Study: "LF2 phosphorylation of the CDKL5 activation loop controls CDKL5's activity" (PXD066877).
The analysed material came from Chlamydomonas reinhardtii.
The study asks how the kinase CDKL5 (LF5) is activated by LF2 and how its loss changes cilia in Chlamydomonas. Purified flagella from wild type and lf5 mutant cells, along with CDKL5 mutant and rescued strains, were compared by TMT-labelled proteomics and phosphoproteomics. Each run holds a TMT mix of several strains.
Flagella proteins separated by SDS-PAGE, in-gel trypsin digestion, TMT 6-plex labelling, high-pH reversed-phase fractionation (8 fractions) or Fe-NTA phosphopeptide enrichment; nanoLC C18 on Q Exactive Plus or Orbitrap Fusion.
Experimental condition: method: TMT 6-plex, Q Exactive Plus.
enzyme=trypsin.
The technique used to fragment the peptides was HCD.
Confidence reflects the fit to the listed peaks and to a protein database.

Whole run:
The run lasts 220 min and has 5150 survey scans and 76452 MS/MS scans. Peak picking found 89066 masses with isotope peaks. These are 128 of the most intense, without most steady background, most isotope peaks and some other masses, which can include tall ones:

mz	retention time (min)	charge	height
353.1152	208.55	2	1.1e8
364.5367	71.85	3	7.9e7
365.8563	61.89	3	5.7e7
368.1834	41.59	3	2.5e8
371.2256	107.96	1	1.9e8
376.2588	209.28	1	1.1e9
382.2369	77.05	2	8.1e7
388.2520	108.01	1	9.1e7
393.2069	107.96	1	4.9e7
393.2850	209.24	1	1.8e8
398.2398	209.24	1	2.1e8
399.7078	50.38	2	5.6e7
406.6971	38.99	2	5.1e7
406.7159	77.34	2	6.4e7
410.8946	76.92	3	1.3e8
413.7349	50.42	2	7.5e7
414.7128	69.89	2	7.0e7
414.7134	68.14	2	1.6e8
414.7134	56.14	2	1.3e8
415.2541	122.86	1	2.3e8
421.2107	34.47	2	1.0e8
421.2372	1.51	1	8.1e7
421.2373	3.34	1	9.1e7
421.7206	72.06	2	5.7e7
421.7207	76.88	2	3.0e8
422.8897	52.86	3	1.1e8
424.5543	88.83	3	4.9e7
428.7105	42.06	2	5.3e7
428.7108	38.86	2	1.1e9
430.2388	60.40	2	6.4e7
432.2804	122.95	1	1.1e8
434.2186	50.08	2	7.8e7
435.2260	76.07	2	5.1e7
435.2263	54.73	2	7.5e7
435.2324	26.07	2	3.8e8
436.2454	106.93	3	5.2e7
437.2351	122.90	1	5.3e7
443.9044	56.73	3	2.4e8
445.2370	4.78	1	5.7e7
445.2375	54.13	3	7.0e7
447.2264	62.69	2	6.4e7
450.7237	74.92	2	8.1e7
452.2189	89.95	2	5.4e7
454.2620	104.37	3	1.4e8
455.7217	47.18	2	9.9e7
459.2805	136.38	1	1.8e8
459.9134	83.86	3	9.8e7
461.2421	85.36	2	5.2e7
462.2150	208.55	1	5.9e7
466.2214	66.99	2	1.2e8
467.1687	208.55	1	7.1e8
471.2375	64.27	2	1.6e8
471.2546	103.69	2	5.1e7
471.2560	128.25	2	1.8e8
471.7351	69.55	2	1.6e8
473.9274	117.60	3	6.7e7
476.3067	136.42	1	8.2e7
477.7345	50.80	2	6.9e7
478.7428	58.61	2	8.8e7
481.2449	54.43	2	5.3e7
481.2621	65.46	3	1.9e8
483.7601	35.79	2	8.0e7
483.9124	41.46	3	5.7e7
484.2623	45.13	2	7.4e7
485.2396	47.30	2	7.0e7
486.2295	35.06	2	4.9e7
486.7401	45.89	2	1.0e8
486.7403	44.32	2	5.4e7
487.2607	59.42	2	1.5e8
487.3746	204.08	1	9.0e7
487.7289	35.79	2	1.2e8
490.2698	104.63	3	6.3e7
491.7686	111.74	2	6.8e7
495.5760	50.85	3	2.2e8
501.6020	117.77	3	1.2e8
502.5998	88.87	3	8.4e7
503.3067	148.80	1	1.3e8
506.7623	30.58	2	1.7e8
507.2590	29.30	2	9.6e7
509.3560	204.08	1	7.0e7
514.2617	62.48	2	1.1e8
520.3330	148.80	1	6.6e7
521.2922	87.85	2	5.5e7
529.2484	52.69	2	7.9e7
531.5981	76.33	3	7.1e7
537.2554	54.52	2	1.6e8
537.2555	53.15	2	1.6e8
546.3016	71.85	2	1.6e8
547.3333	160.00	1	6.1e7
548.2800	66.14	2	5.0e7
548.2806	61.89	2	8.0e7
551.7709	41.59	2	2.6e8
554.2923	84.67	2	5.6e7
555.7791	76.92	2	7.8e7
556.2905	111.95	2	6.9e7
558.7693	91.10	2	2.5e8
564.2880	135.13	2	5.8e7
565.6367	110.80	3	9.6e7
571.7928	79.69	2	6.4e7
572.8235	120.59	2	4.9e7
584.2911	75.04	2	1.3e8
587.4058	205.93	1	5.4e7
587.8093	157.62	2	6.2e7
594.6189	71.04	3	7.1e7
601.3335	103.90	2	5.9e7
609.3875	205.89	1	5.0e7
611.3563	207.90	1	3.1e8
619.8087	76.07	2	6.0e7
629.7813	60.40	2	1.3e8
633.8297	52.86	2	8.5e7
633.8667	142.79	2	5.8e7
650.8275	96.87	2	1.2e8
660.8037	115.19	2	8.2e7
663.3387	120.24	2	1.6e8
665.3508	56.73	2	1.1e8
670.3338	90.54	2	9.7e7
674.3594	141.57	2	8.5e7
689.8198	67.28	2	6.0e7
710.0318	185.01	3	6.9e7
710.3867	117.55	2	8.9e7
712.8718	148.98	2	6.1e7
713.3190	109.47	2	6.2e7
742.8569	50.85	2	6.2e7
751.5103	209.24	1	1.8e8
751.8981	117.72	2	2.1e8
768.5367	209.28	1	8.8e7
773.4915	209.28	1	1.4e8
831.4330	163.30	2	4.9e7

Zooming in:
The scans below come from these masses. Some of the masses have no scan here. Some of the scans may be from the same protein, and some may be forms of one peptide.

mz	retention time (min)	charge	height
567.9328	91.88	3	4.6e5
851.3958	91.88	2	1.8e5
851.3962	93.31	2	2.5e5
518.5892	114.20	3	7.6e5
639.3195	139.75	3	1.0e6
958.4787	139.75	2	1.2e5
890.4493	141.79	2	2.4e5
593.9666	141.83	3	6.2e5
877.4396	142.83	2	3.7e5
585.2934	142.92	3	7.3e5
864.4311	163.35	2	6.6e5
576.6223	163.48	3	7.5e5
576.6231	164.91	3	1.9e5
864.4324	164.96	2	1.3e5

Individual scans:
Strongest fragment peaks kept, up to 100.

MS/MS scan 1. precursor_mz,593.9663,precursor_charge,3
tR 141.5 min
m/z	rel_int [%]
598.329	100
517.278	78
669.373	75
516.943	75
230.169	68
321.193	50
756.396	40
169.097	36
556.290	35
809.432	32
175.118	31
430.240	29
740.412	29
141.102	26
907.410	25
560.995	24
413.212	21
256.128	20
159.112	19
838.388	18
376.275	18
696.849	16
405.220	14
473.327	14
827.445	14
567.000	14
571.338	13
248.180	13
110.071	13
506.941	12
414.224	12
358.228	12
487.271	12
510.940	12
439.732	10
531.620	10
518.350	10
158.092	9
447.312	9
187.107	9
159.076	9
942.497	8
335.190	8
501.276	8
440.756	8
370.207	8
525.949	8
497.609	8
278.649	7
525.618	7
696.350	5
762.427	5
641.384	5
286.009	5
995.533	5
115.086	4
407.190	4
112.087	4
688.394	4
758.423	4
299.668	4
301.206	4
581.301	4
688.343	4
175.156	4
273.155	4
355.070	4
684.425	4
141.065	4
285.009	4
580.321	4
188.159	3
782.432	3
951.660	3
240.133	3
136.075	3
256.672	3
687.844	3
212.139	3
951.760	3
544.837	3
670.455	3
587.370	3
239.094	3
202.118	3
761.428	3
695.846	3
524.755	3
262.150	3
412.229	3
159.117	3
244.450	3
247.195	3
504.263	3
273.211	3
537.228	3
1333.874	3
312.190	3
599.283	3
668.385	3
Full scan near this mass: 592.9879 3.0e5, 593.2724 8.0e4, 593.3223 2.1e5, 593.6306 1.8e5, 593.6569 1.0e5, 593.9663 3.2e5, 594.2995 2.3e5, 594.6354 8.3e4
Best match: [TMT6plex]-QES[Phospho]LASVSAPAPASR (confidence 99%)
Fragment assignments: 175.118 y1, 262.150 y2, 430.240 y4, 501.276 y5, 598.329 y6, 299.668 y6++, 335.190 y7++, 756.396 y8, 942.497 y10, 358.228 b1, 487.271 b2, 838.388 b5, 158.092 y1-NH3, 412.229 y4-H2O, 413.212 y4-NH3, 580.321 y6-H2O, 581.301 y6-NH3, 556.290 b3-H3PO4, 740.412 b5-H3PO4, 827.445 b6-H3PO4, 907.410 b6-H2O, 240.133 int APA, 256.128 int SAP, 112.087 imm R-NH3, 230.169 cleaved tag

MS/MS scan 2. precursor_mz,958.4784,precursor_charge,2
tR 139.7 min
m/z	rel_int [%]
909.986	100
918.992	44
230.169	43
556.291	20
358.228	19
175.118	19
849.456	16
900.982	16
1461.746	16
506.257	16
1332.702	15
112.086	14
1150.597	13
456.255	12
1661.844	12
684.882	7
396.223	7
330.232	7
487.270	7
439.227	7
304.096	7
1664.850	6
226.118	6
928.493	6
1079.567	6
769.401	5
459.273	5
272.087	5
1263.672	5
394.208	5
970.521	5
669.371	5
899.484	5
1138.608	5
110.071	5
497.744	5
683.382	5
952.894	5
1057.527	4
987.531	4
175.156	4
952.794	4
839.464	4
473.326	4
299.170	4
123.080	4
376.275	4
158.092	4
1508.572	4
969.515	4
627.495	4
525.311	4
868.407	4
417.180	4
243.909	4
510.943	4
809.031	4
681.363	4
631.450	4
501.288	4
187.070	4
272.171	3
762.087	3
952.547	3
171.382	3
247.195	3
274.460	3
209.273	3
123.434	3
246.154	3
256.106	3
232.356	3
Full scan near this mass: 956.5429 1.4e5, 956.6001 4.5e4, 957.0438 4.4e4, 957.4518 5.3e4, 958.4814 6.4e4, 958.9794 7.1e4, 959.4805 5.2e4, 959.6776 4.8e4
Best match: [TMT6plex]-QES[Phospho]LASAAPAGPAPPSR (confidence 90%) or [TMT6plex]-QESLAS[Phospho]AAPAGPAPPSR (confidence 10%)
The doubt is over which residue is modified.
Fragment assignments, assuming the first: 175.118 y1, 456.255 y4, 681.363 y7, 849.456 y9, 358.228 b1, 487.270 b2, 158.092 y1-NH3, 439.227 y4-NH3, 556.291 b3-H3PO4, 669.371 b4-H3PO4, 969.515 b8-H3PO4, 330.232 a1, 459.273 a2, 226.118 int PAG, 394.208 int PAGPA, 112.086 imm R-NH3, 230.169 cleaved tag, 970.521 b8-H3PO4 isotope

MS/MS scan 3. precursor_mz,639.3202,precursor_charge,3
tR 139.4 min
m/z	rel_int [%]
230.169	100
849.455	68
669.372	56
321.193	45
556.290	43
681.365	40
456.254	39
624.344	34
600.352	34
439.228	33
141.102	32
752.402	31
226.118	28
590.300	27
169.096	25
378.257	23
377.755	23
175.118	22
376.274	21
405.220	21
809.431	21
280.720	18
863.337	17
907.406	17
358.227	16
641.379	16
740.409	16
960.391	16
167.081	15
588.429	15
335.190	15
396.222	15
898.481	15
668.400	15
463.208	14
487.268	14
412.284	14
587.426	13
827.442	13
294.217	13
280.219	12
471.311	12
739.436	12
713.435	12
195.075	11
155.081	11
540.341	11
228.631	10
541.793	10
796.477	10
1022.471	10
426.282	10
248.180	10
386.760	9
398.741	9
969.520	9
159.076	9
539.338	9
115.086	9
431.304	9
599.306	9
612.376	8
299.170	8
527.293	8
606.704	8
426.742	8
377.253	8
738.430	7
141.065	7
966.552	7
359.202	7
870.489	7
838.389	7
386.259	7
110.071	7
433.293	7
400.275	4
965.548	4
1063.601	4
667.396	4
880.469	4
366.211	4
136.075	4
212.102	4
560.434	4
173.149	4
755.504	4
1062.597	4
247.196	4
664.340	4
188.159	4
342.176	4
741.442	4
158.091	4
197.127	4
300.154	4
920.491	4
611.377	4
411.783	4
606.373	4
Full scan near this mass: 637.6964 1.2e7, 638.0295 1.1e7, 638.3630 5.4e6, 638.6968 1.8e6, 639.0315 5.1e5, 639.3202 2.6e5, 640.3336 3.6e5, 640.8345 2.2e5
The same neutral mass as scan 2, in a different charge state and at about the same time. Recurring here: that scan's b1, b2, y1, y4, y7 and y9.
Best match: [TMT6plex]-QES[Phospho]LASAAPAGPAPPSR (confidence 99%)
Fragment assignments: 175.118 y1, 359.202 y3, 456.254 y4, 228.631 y4++, 527.293 y5, 624.344 y6, 681.365 y7, 752.402 y8, 849.455 y9, 920.491 y10, 358.227 b1, 487.268 b2, 838.389 b5, 158.091 y1-NH3, 342.176 y3-NH3, 439.228 y4-NH3, 664.340 y7-NH3, 556.290 b3-H3PO4, 669.372 b4-H3PO4, 740.409 b5-H3PO4, 827.442 b6-H3PO4, 907.406 b6-H2O, 898.481 b7-H3PO4, 969.520 b8-H3PO4, 226.118 int PAG, 230.169 cleaved tag

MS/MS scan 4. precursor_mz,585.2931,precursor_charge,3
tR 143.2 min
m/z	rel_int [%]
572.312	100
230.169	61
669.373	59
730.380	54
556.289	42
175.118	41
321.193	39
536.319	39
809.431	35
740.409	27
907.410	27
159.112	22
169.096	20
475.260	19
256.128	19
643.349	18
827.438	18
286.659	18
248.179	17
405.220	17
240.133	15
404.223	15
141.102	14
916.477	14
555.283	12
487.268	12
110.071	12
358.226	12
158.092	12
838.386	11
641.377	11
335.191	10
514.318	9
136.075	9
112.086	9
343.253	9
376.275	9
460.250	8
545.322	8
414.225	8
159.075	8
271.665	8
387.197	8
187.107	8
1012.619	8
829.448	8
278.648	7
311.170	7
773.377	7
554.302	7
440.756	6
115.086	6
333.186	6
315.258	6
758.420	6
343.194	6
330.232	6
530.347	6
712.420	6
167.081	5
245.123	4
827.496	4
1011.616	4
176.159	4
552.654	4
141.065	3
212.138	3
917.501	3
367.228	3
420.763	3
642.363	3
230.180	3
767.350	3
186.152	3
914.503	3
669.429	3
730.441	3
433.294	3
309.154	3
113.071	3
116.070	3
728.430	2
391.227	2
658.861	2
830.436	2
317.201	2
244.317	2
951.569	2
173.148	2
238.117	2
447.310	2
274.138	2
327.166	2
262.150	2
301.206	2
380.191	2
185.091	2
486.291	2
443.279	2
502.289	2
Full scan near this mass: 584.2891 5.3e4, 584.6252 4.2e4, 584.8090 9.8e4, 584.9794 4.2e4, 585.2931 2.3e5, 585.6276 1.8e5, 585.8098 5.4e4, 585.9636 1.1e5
Best match: [TMT6plex]-QES[Phospho]LASVSAPAAASR (confidence 99%)
Fragment assignments: 175.118 y1, 262.150 y2, 333.186 y3, 404.223 y4, 475.260 y5, 572.312 y6, 286.659 y6++, 643.349 y7, 730.380 y8, 829.448 y9, 916.477 y10, 358.226 b1, 487.268 b2, 767.350 b4, 838.386 b5, 158.092 y1-NH3, 245.123 y2-NH3, 387.197 y4-NH3, 554.302 y6-H2O, 555.283 y6-NH3, 556.289 b3-H3PO4, 669.373 b4-H3PO4, 740.409 b5-H3PO4, 827.438 b6-H3PO4, 907.410 b6-H2O, 330.232 a1, 141.065 int AS-H2O, 141.102 int AP-CO, 159.075 int AS, 159.112 int SV-CO, 169.096 int AP, 187.107 int SV, 238.117 int SAP-H2O, 240.133 int APA, 256.128 int SAP, 274.138 int SVS, 311.170 int APAA, 327.166 int SAPA, 112.086 imm R-NH3, 230.169 cleaved tag

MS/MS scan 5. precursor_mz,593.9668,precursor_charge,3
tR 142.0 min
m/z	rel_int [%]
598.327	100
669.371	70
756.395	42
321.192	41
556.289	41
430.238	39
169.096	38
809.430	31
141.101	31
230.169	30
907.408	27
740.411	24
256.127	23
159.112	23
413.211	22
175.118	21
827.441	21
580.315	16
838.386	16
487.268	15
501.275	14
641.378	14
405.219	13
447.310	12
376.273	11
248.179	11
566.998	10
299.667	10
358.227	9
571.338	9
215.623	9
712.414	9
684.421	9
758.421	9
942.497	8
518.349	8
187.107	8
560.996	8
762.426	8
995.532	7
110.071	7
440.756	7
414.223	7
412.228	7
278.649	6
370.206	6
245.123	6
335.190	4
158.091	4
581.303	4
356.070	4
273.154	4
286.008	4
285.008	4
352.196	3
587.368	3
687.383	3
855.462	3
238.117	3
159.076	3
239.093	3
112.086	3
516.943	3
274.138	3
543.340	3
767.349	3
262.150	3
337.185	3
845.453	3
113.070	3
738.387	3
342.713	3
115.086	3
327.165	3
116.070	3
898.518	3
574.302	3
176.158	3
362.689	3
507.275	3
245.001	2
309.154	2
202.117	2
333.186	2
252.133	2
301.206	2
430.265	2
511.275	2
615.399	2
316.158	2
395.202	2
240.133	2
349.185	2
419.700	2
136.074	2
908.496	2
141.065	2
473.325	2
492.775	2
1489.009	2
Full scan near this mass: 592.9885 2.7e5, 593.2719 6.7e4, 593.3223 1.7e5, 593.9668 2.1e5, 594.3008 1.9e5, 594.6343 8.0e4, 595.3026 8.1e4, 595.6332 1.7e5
The same precursor as scan 1. The peaks in common include that scan's y1, y2, y4, y5, y6, y6++, y8 and y10.
Best match: [TMT6plex]-QES[Phospho]LASVSAPAPASR (confidence 99%)
Fragment assignments: 175.118 y1, 262.150 y2, 333.186 y3, 430.238 y4, 215.623 y4++, 501.275 y5, 598.327 y6, 299.667 y6++, 756.395 y8, 855.462 y9, 942.497 y10, 507.275 y11++, 358.227 b1, 487.268 b2, 767.349 b4, 838.386 b5, 158.091 y1-NH3, 245.123 y2-NH3, 316.158 y3-NH3, 412.228 y4-H2O, 413.211 y4-NH3, 580.315 y6-H2O, 581.303 y6-NH3, 738.387 y8-H2O, 556.289 b3-H3PO4, 740.411 b5-H3PO4, 827.441 b6-H3PO4, 907.408 b6-H2O, 141.065 int AS-H2O, 141.101 int AP-CO, 159.076 int AS, 159.112 int SV-CO, 169.096 int AP, 187.107 int SV, 238.117 int SAP-H2O, 240.133 int APA, 256.127 int SAP, 274.138 int SVS, 327.165 int SAPA, 337.185 int APAP, 112.086 imm R-NH3, 230.169 cleaved tag

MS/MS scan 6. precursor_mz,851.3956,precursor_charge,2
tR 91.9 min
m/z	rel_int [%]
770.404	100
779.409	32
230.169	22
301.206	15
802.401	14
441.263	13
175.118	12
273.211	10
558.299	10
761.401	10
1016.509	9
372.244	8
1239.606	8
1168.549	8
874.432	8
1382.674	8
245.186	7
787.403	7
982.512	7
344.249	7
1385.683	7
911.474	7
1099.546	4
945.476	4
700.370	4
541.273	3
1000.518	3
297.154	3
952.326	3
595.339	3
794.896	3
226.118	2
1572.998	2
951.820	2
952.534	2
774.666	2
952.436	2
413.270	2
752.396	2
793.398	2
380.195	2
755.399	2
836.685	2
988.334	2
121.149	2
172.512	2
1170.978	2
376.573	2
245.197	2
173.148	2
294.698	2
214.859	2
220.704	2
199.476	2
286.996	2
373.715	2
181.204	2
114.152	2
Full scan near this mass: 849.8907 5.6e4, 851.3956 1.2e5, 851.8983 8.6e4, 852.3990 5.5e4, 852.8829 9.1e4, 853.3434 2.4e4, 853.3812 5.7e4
Best match: [TMT6plex]-AAS[Phospho]M[Oxidation]AASSAAPGAASR (confidence 99%)
Fragment assignments: 175.118 y1, 558.299 y6, 700.370 y8, 787.403 y9, 874.432 y10, 945.476 y11, 1016.509 y12, 301.206 b1, 372.244 b2, 541.273 y6-NH3, 1099.546 y13-CH4SO, 441.263 b3-H3PO4, 273.211 a1, 344.249 a2, 802.401 precursor-H3PO4++, 226.118 int APG, 297.154 int AAPG, 230.169 cleaved tag

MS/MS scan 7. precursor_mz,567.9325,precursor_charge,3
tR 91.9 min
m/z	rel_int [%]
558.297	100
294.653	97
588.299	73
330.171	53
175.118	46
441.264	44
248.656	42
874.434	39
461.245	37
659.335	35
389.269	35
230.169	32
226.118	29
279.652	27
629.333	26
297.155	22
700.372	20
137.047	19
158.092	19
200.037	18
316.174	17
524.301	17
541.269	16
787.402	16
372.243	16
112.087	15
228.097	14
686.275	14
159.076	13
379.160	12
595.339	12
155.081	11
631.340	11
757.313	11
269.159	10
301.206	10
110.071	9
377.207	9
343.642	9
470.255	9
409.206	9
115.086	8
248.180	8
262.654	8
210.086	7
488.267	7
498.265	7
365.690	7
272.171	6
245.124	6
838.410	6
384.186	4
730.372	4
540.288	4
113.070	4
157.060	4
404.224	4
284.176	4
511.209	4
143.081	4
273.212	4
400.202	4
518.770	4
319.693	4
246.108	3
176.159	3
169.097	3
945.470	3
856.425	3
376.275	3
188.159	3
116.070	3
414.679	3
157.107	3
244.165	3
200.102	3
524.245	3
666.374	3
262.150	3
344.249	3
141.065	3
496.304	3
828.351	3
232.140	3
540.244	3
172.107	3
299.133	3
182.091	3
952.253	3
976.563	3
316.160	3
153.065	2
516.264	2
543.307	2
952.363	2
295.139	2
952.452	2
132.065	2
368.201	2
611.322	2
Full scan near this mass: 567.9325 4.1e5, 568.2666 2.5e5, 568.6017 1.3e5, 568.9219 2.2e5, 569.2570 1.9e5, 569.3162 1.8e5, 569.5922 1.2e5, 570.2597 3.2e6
Same neutral mass as scan 6, at another charge and at about the same time. Shared peaks include that scan's b1, b2, y1, y6, y8, y9, y10 and y11.
Best match: [TMT6plex]-AAS[Phospho]M[Oxidation]AASSAAPGAASR (confidence 99%)
Fragment assignments: 175.118 y1, 262.150 y2, 404.224 y4, 461.245 y5, 558.297 y6, 279.652 y6++, 629.333 y7, 700.372 y8, 787.402 y9, 874.434 y10, 945.470 y11, 301.206 b1, 372.243 b2, 686.275 b4, 757.313 b5, 828.351 b6, 157.107 y1-H2O, 158.092 y1-NH3, 245.124 y2-NH3, 316.160 y3-NH3, 540.288 y6-H2O, 541.269 y6-NH3, 611.322 y7-H2O, 856.425 y10-H2O, 441.264 b3-H3PO4, 588.299 b4-H3PO4, 659.335 b5-H3PO4, 730.372 b6-H3PO4, 273.212 a1, 344.249 a2, 115.086 int AA-CO, 141.065 int AS-H2O, 143.081 int AA, 155.081 int PG, 159.076 int AS, 169.097 int AP, 200.102 int GAA, 226.118 int APG, 228.097 int ASS-H2O, 246.108 int ASS, 297.155 int AAPG, 384.186 int PGAAS, 112.087 imm R-NH3, 230.169 cleaved tag

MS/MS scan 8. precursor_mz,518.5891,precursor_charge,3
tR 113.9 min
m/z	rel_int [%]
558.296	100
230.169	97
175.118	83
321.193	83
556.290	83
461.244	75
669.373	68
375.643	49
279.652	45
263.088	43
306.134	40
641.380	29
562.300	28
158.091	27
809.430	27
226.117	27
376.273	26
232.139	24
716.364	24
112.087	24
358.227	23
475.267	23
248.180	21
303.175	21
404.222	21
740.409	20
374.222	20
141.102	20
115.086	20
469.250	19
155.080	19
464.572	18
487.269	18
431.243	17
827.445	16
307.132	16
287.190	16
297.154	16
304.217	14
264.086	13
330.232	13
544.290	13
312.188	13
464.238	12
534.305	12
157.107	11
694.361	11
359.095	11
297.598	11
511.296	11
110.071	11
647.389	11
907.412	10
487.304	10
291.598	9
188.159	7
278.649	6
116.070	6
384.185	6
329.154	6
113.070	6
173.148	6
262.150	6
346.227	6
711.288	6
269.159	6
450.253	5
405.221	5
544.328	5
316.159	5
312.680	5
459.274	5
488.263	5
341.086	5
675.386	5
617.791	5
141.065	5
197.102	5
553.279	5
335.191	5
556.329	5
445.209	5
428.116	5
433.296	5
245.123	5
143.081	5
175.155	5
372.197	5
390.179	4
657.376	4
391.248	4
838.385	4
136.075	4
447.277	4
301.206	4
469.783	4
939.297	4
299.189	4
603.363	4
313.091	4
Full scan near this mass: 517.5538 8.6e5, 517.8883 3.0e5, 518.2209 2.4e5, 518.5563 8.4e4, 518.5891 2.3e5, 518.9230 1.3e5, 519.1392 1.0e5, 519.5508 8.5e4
Best match: [TMT6plex]-QES[Phospho]LASAPGAASR (confidence 99%)
Fragment assignments: 175.118 y1, 262.150 y2, 404.222 y4, 461.244 y5, 558.296 y6, 279.652 y6++, 716.364 y8, 358.227 b1, 487.269 b2, 838.385 b5, 157.107 y1-H2O, 158.091 y1-NH3, 245.123 y2-NH3, 316.159 y3-NH3, 556.290 b3-H3PO4, 669.373 b4-H3PO4, 740.409 b5-H3PO4, 827.445 b6-H3PO4, 907.412 b6-H2O, 330.232 a1, 459.274 a2, 226.117 int APG, 297.154 int APGA, 384.185 int PGAAS, 112.087 imm R-NH3, 230.169 cleaved tag

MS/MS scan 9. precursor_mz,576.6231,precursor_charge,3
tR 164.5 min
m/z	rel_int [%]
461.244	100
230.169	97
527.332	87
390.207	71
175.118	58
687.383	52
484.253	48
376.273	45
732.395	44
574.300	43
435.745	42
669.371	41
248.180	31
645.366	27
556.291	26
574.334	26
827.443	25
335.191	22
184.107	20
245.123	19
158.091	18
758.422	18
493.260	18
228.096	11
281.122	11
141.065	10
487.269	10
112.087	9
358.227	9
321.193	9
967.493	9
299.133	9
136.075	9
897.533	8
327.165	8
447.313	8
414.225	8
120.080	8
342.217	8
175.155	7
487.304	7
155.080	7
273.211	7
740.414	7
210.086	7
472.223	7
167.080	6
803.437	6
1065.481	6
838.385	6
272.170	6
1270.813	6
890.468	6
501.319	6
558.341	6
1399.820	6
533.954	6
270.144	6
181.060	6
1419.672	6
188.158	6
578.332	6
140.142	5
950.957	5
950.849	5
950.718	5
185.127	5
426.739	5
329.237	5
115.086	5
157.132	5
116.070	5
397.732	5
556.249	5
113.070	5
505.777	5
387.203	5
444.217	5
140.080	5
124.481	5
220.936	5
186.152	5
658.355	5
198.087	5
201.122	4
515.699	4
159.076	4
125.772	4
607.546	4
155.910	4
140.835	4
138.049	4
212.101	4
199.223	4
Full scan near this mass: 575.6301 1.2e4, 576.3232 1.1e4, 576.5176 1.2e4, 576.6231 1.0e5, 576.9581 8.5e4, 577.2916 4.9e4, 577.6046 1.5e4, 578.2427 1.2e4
Best match: [TMT6plex]-QESLAS[Phospho]ASALAGASR (confidence 95%)
Fragment assignments: 175.118 y1, 390.207 y4, 461.244 y5, 645.366 y7, 732.395 y8, 803.437 y9, 358.227 b1, 487.269 b2, 574.300 b3, 687.383 b4, 758.422 b5, 158.091 y1-NH3, 245.123 y2-NH3, 444.217 y5-NH3, 556.291 b3-H2O, 669.371 b4-H2O, 740.414 b5-H2O, 827.443 b6-H3PO4, 1065.481 b8-H2O, 141.065 int AS-H2O, 157.132 int LA-CO, 159.076 int AS, 185.127 int LA, 201.122 int SL, 112.087 imm R-NH3, 230.169 cleaved tag

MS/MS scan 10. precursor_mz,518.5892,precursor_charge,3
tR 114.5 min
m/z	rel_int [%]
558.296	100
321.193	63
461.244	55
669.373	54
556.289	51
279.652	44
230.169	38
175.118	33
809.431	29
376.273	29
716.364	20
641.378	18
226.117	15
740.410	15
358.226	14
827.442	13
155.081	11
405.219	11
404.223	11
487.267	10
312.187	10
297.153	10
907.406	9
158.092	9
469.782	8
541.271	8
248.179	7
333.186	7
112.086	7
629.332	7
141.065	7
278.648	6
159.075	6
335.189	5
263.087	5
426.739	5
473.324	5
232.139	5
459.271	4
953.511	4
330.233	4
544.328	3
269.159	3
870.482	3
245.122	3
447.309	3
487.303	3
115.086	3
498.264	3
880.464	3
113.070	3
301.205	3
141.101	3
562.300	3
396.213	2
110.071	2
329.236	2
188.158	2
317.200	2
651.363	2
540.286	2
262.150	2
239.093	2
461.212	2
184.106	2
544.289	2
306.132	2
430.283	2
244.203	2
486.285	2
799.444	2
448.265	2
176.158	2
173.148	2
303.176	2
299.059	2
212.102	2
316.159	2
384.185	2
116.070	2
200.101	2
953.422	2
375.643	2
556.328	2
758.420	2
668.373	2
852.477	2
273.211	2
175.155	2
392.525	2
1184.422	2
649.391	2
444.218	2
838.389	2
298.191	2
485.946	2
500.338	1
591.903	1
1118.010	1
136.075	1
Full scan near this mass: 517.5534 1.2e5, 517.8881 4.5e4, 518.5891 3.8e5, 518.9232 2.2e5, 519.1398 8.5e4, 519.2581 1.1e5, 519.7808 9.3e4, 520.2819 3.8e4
Same precursor as scan 8. Recurring here: that scan's b5, y1, y2, y4, y5, y6, y6++ and y8.
Best match: [TMT6plex]-QES[Phospho]LASAPGAASR (confidence 99%)
Fragment assignments: 175.118 y1, 262.150 y2, 333.186 y3, 404.223 y4, 461.244 y5, 558.296 y6, 279.652 y6++, 629.332 y7, 716.364 y8, 358.226 b1, 487.267 b2, 838.389 b5, 158.092 y1-NH3, 245.122 y2-NH3, 316.159 y3-NH3, 444.218 y5-NH3, 540.286 y6-H2O, 541.271 y6-NH3, 556.289 b3-H3PO4, 669.373 b4-H3PO4, 740.410 b5-H3PO4, 827.442 b6-H3PO4, 907.406 b6-H2O, 330.233 a1, 459.271 a2, 141.065 int AS-H2O, 155.081 int PG, 159.075 int AS, 200.101 int GAA, 226.117 int APG, 297.153 int APGA, 384.185 int PGAAS, 112.086 imm R-NH3, 230.169 cleaved tag

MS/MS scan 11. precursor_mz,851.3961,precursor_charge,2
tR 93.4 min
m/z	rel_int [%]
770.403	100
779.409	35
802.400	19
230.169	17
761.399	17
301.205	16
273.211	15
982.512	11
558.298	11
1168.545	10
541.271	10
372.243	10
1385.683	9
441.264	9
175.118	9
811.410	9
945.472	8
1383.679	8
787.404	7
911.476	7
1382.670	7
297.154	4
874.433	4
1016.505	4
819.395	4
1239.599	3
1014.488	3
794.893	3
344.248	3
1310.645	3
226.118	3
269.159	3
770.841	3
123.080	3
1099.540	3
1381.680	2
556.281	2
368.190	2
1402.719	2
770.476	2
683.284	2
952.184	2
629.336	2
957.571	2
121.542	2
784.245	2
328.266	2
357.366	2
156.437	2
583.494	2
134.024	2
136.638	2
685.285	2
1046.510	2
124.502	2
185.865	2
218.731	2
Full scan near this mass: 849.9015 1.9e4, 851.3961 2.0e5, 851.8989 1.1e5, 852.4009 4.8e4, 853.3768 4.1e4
Same precursor as scan 6, but 2 min later. Shared peaks include scan 6's b1, b2, y1, y6, y9, y10, y11 and y12.
Best match: [TMT6plex]-AAS[Phospho]M[Oxidation]AASSAAPGAASR (confidence 99%)
Fragment assignments: 175.118 y1, 558.298 y6, 629.336 y7, 787.404 y9, 874.433 y10, 945.472 y11, 1016.505 y12, 301.205 b1, 372.243 b2, 541.271 y6-NH3, 1099.540 y13-CH4SO, 441.264 b3-H3PO4, 1046.510 b10-H3PO4, 273.211 a1, 344.248 a2, 802.400 precursor-H3PO4++, 819.395 precursor-CH4SO++, 226.118 int APG, 297.154 int AAPG, 230.169 cleaved tag

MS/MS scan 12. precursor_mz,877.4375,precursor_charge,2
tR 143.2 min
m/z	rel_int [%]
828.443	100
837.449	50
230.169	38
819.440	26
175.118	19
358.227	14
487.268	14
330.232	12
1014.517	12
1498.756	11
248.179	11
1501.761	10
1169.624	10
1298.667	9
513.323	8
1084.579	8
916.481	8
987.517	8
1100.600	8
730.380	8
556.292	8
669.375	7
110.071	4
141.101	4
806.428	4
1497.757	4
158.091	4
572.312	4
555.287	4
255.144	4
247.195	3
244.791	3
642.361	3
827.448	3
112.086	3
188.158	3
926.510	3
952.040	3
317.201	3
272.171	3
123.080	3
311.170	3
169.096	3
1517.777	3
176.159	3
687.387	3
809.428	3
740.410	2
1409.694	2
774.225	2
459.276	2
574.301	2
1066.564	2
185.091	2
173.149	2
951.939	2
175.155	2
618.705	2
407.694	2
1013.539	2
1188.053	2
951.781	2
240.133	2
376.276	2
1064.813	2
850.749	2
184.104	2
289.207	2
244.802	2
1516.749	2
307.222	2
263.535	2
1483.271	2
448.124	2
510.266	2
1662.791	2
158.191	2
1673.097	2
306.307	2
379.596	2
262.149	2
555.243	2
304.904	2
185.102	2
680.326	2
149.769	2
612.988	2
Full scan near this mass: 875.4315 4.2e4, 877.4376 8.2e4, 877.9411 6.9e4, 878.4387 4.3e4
The same neutral mass as scan 4, at another charge and at about the same time. Recurring here: that scan's b1, b2, y1, y2, y6, y8 and y10.
Best match: [TMT6plex]-QES[Phospho]LASVSAPAAASR (confidence 99%)
Fragment assignments: 175.118 y1, 262.149 y2, 572.312 y6, 730.380 y8, 916.481 y10, 987.517 y11, 1100.600 y12, 358.227 b1, 487.268 b2, 158.091 y1-NH3, 555.287 y6-NH3, 1169.624 y13-H3PO4, 1298.667 y14-H3PO4, 556.292 b3-H3PO4, 669.375 b4-H3PO4, 740.410 b5-H3PO4, 827.448 b6-H3PO4, 926.510 b7-H3PO4, 1013.539 b8-H3PO4, 1084.579 b9-H3PO4, 330.232 a1, 459.276 a2, 828.443 precursor-H3PO4++, 141.101 int AP-CO, 169.096 int AP, 240.133 int APA, 311.170 int APAA, 112.086 imm R-NH3, 230.169 cleaved tag

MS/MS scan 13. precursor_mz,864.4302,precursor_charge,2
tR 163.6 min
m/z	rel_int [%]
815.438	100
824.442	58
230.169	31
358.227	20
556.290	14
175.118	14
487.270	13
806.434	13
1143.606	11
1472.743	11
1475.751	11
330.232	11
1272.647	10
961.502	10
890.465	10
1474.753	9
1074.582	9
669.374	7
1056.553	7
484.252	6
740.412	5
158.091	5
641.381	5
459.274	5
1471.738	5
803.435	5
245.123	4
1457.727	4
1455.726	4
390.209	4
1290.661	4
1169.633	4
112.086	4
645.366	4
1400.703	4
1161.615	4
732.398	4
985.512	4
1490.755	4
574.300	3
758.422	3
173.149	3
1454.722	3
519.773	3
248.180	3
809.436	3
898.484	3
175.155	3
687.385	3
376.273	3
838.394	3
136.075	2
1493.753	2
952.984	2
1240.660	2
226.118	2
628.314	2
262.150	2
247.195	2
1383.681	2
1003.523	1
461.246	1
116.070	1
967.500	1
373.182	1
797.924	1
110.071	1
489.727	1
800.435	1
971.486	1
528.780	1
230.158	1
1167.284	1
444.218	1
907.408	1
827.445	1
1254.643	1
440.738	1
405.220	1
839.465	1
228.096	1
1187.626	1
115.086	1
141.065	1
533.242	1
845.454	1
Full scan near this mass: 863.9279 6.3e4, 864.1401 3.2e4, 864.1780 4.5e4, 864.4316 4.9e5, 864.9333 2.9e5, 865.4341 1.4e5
Same neutral mass as scan 9, in a different charge state. A modification may sit on another residue here, which would move the fragments between the two sites. Recurring here: that scan's b1, b2, y1, y4, y5, y7, y8 and y9.
Best match: [TMT6plex]-QES[Phospho]LASASALAGASR (confidence 99%)
Fragment assignments: 175.118 y1, 262.150 y2, 390.209 y4, 461.246 y5, 645.366 y7, 732.398 y8, 803.435 y9, 890.465 y10, 961.502 y11, 1074.582 y12, 358.227 b1, 487.270 b2, 838.394 b5, 158.091 y1-NH3, 245.123 y2-NH3, 373.182 y4-NH3, 444.218 y5-NH3, 1143.606 y13-H3PO4, 1272.647 y14-H3PO4, 556.290 b3-H3PO4, 669.374 b4-H3PO4, 740.412 b5-H3PO4, 827.445 b6-H3PO4, 907.408 b6-H2O, 898.484 b7-H3PO4, 985.512 b8-H3PO4, 1056.553 b9-H3PO4, 1169.633 b10-H3PO4, 1240.660 b11-H3PO4, 330.232 a1, 459.274 a2, 815.438 precursor-H3PO4++, 112.086 imm R-NH3, 230.169 cleaved tag

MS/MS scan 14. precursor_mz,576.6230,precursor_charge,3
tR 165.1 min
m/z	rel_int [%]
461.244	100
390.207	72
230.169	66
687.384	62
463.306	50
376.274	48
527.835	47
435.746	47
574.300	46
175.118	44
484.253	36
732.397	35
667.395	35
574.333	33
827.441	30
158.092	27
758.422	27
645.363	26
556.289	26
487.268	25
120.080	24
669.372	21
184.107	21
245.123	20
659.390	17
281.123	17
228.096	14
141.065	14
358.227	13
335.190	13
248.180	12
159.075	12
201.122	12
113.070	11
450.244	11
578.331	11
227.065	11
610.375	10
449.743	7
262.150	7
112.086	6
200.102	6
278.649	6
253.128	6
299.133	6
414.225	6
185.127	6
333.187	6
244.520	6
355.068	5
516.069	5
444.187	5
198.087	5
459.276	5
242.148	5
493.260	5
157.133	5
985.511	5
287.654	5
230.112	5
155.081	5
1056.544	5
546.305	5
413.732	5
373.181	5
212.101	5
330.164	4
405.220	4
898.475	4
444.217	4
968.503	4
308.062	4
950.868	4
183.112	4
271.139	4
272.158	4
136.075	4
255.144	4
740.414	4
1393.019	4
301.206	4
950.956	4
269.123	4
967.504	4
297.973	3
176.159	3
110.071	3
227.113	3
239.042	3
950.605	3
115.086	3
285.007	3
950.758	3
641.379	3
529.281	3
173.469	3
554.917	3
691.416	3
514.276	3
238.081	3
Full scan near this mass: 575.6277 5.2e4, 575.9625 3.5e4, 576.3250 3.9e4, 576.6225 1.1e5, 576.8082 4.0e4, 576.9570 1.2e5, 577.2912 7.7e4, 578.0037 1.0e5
The same precursor as scan 9. The peaks in common include scan 9's b3, b4, b5, y1, y4, y5, y7 and y8.
Best match: [TMT6plex]-QESLAS[Phospho]ASALAGASR (confidence 99%)
Fragment assignments: 175.118 y1, 262.150 y2, 333.187 y3, 390.207 y4, 461.244 y5, 574.333 y6, 645.363 y7, 732.397 y8, 358.227 b1, 487.268 b2, 574.300 b3, 687.384 b4, 758.422 b5, 158.092 y1-NH3, 245.123 y2-NH3, 373.181 y4-NH3, 444.217 y5-NH3, 556.289 b3-H2O, 669.372 b4-H2O, 740.414 b5-H2O, 827.441 b6-H3PO4, 898.475 b7-H3PO4, 985.511 b8-H3PO4, 1056.544 b9-H3PO4, 459.276 a2, 546.305 a3, 659.390 a4, 141.065 int AS-H2O, 157.133 int LA-CO, 159.075 int AS, 183.112 int SL-H2O, 185.127 int LA, 200.102 int AGA, 201.122 int SL, 212.101 int ASA-H2O, 230.112 int ASA, 239.042 int AS[Phospho], 242.148 int LAG, 272.158 int SLA, 330.164 int ESL, 112.086 imm R-NH3, 230.169 cleaved tag

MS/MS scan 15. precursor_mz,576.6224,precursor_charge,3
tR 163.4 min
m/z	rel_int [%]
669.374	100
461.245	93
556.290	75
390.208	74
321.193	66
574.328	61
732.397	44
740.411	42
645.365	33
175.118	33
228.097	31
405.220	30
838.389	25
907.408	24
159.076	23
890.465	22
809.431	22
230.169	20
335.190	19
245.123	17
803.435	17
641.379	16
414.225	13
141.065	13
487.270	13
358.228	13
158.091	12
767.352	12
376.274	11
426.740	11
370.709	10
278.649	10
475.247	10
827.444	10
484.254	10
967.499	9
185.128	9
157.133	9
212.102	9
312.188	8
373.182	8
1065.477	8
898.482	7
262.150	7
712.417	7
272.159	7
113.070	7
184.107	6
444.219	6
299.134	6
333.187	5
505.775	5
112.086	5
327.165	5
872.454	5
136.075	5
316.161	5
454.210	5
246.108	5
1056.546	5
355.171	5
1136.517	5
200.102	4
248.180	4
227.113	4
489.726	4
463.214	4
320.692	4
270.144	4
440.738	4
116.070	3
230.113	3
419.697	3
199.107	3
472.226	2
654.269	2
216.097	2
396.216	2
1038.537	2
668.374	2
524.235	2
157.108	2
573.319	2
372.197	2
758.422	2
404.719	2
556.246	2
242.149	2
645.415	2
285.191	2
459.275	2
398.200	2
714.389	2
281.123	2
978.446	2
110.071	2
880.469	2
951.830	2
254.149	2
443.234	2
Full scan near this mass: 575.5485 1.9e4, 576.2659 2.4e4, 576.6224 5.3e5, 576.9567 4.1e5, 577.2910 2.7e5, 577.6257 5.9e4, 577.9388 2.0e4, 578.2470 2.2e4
Same neutral mass as scan 13, at another charge and at about the same time. Recurring here: scan 13's y1, y2, y4, y5, y7, y8, y9 and y10.
Best match: [TMT6plex]-QES[Phospho]LASASALAGASR (confidence 99%)
Fragment assignments: 175.118 y1, 262.150 y2, 333.187 y3, 390.208 y4, 461.245 y5, 574.328 y6, 645.365 y7, 732.397 y8, 803.435 y9, 890.465 y10, 358.228 b1, 487.270 b2, 654.269 b3, 767.352 b4, 838.389 b5, 157.108 y1-H2O, 158.091 y1-NH3, 245.123 y2-NH3, 316.161 y3-NH3, 372.197 y4-H2O, 373.182 y4-NH3, 443.234 y5-H2O, 444.219 y5-NH3, 714.389 y8-H2O, 872.454 y10-H2O, 556.290 b3-H3PO4, 669.374 b4-H3PO4, 740.411 b5-H3PO4, 827.444 b6-H3PO4, 907.408 b6-H2O, 898.482 b7-H3PO4, 978.446 b7-H2O, 1065.477 b8-H2O, 1056.546 b9-H3PO4, 1136.517 b9-H2O, 459.275 a2, 141.065 int AS-H2O, 157.133 int LA-CO, 159.076 int AS, 185.128 int LA, 200.102 int AGA, 212.102 int ASA-H2O, 216.097 int GAS, 228.097 int SAS-H2O, 230.113 int ASA, 242.149 int LAG, 246.108 int SAS, 254.149 int LAS-H2O, 272.159 int LAS, 112.086 imm R-NH3, 230.169 cleaved tag

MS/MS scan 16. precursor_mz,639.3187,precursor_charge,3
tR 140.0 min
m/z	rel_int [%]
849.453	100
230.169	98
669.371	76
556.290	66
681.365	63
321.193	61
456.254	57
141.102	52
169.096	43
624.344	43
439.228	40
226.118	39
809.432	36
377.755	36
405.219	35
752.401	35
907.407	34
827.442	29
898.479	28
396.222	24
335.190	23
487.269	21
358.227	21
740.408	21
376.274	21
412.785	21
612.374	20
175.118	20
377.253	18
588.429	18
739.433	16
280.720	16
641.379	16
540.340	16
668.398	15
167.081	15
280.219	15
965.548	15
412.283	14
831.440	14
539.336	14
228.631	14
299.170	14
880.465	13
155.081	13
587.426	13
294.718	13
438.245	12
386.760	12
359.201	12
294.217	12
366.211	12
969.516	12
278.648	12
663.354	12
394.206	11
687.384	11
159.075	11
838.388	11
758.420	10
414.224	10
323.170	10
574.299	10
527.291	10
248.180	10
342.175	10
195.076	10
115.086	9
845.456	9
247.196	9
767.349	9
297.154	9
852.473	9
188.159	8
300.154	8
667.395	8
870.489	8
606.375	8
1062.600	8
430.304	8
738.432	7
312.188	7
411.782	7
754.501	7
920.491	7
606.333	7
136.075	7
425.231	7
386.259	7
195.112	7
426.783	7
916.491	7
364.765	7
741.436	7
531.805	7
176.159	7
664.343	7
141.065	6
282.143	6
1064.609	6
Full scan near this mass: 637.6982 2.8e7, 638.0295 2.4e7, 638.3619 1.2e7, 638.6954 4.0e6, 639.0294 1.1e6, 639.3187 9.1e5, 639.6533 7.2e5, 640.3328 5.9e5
Same precursor as scan 3. Shared peaks include scan 3's y4, y4++, y5, y6, y7, y8, y9 and y10.
Best match: [TMT6plex]-QES[Phospho]LASAAPAGPAPPSR (confidence 99%)
Fragment assignments: 175.118 y1, 359.201 y3, 456.254 y4, 228.631 y4++, 527.291 y5, 624.344 y6, 681.365 y7, 752.401 y8, 849.453 y9, 425.231 y9++, 920.491 y10, 358.227 b1, 487.269 b2, 767.349 b4, 838.388 b5, 342.175 y3-NH3, 438.245 y4-H2O, 439.228 y4-NH3, 606.333 y6-H2O, 663.354 y7-H2O, 664.343 y7-NH3, 831.440 y9-H2O, 556.290 b3-H3PO4, 669.371 b4-H3PO4, 740.408 b5-H3PO4, 827.442 b6-H3PO4, 907.407 b6-H2O, 898.479 b7-H3PO4, 969.516 b8-H3PO4, 141.065 int AS-H2O, 141.102 int AP-CO, 155.081 int GP, 159.075 int AS, 169.096 int AP, 195.112 int PP, 226.118 int PAG, 282.143 int PPS, 297.154 int APAG, 323.170 int PAGP, 394.206 int PAGPA, 230.169 cleaved tag

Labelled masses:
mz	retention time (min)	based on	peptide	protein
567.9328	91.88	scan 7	[TMT6plex]-AAS[Phospho]M[Oxidation]AASSAAPGAASR	Uncharacterized protein (A0A2K3CUY1)
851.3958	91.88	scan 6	[TMT6plex]-AAS[Phospho]M[Oxidation]AASSAAPGAASR	Uncharacterized protein (A0A2K3CUY1)
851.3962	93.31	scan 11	[TMT6plex]-AAS[Phospho]M[Oxidation]AASSAAPGAASR	Uncharacterized protein (A0A2K3CUY1)
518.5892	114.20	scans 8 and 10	[TMT6plex]-QES[Phospho]LASAPGAASR	Uncharacterized protein (A0A2K3CUY1)
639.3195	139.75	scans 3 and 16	[TMT6plex]-QES[Phospho]LASAAPAGPAPPSR	Uncharacterized protein (A0A2K3CUY1)
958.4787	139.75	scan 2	[TMT6plex]-QES[Phospho]LASAAPAGPAPPSR (site uncertain)	Uncharacterized protein (A0A2K3CUY1)
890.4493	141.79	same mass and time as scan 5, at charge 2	[TMT6plex]-QES[Phospho]LASVSAPAPASR	Uncharacterized protein (A0A2K3CUY1)
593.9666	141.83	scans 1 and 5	[TMT6plex]-QES[Phospho]LASVSAPAPASR	Uncharacterized protein (A0A2K3CUY1)
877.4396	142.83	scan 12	[TMT6plex]-QES[Phospho]LASVSAPAAASR	Uncharacterized protein (A0A2K3CUY1)
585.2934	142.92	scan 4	[TMT6plex]-QES[Phospho]LASVSAPAAASR	Uncharacterized protein (A0A2K3CUY1)
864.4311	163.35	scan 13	[TMT6plex]-QES[Phospho]LASASALAGASR	Uncharacterized protein (A0A2K3CUY1)
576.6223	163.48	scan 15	[TMT6plex]-QES[Phospho]LASASALAGASR	Uncharacterized protein (A0A2K3CUY1)
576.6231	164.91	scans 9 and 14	[TMT6plex]-QESLAS[Phospho]ASALAGASR	Uncharacterized protein (A0A2K3CUY1)
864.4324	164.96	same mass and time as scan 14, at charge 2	[TMT6plex]-QESLAS[Phospho]ASALAGASR	Uncharacterized protein (A0A2K3CUY1)

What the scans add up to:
- Scans 1, 2, 3, 4, 5, 6, 7, 8, 9, 10, 11, 12, 13, 14, 15 and 16: 6 peptides of Uncharacterized protein (CHLRE_16g682850v5, A0A2K3CUY1). These scans cover residues 485-575 of its 864 residues.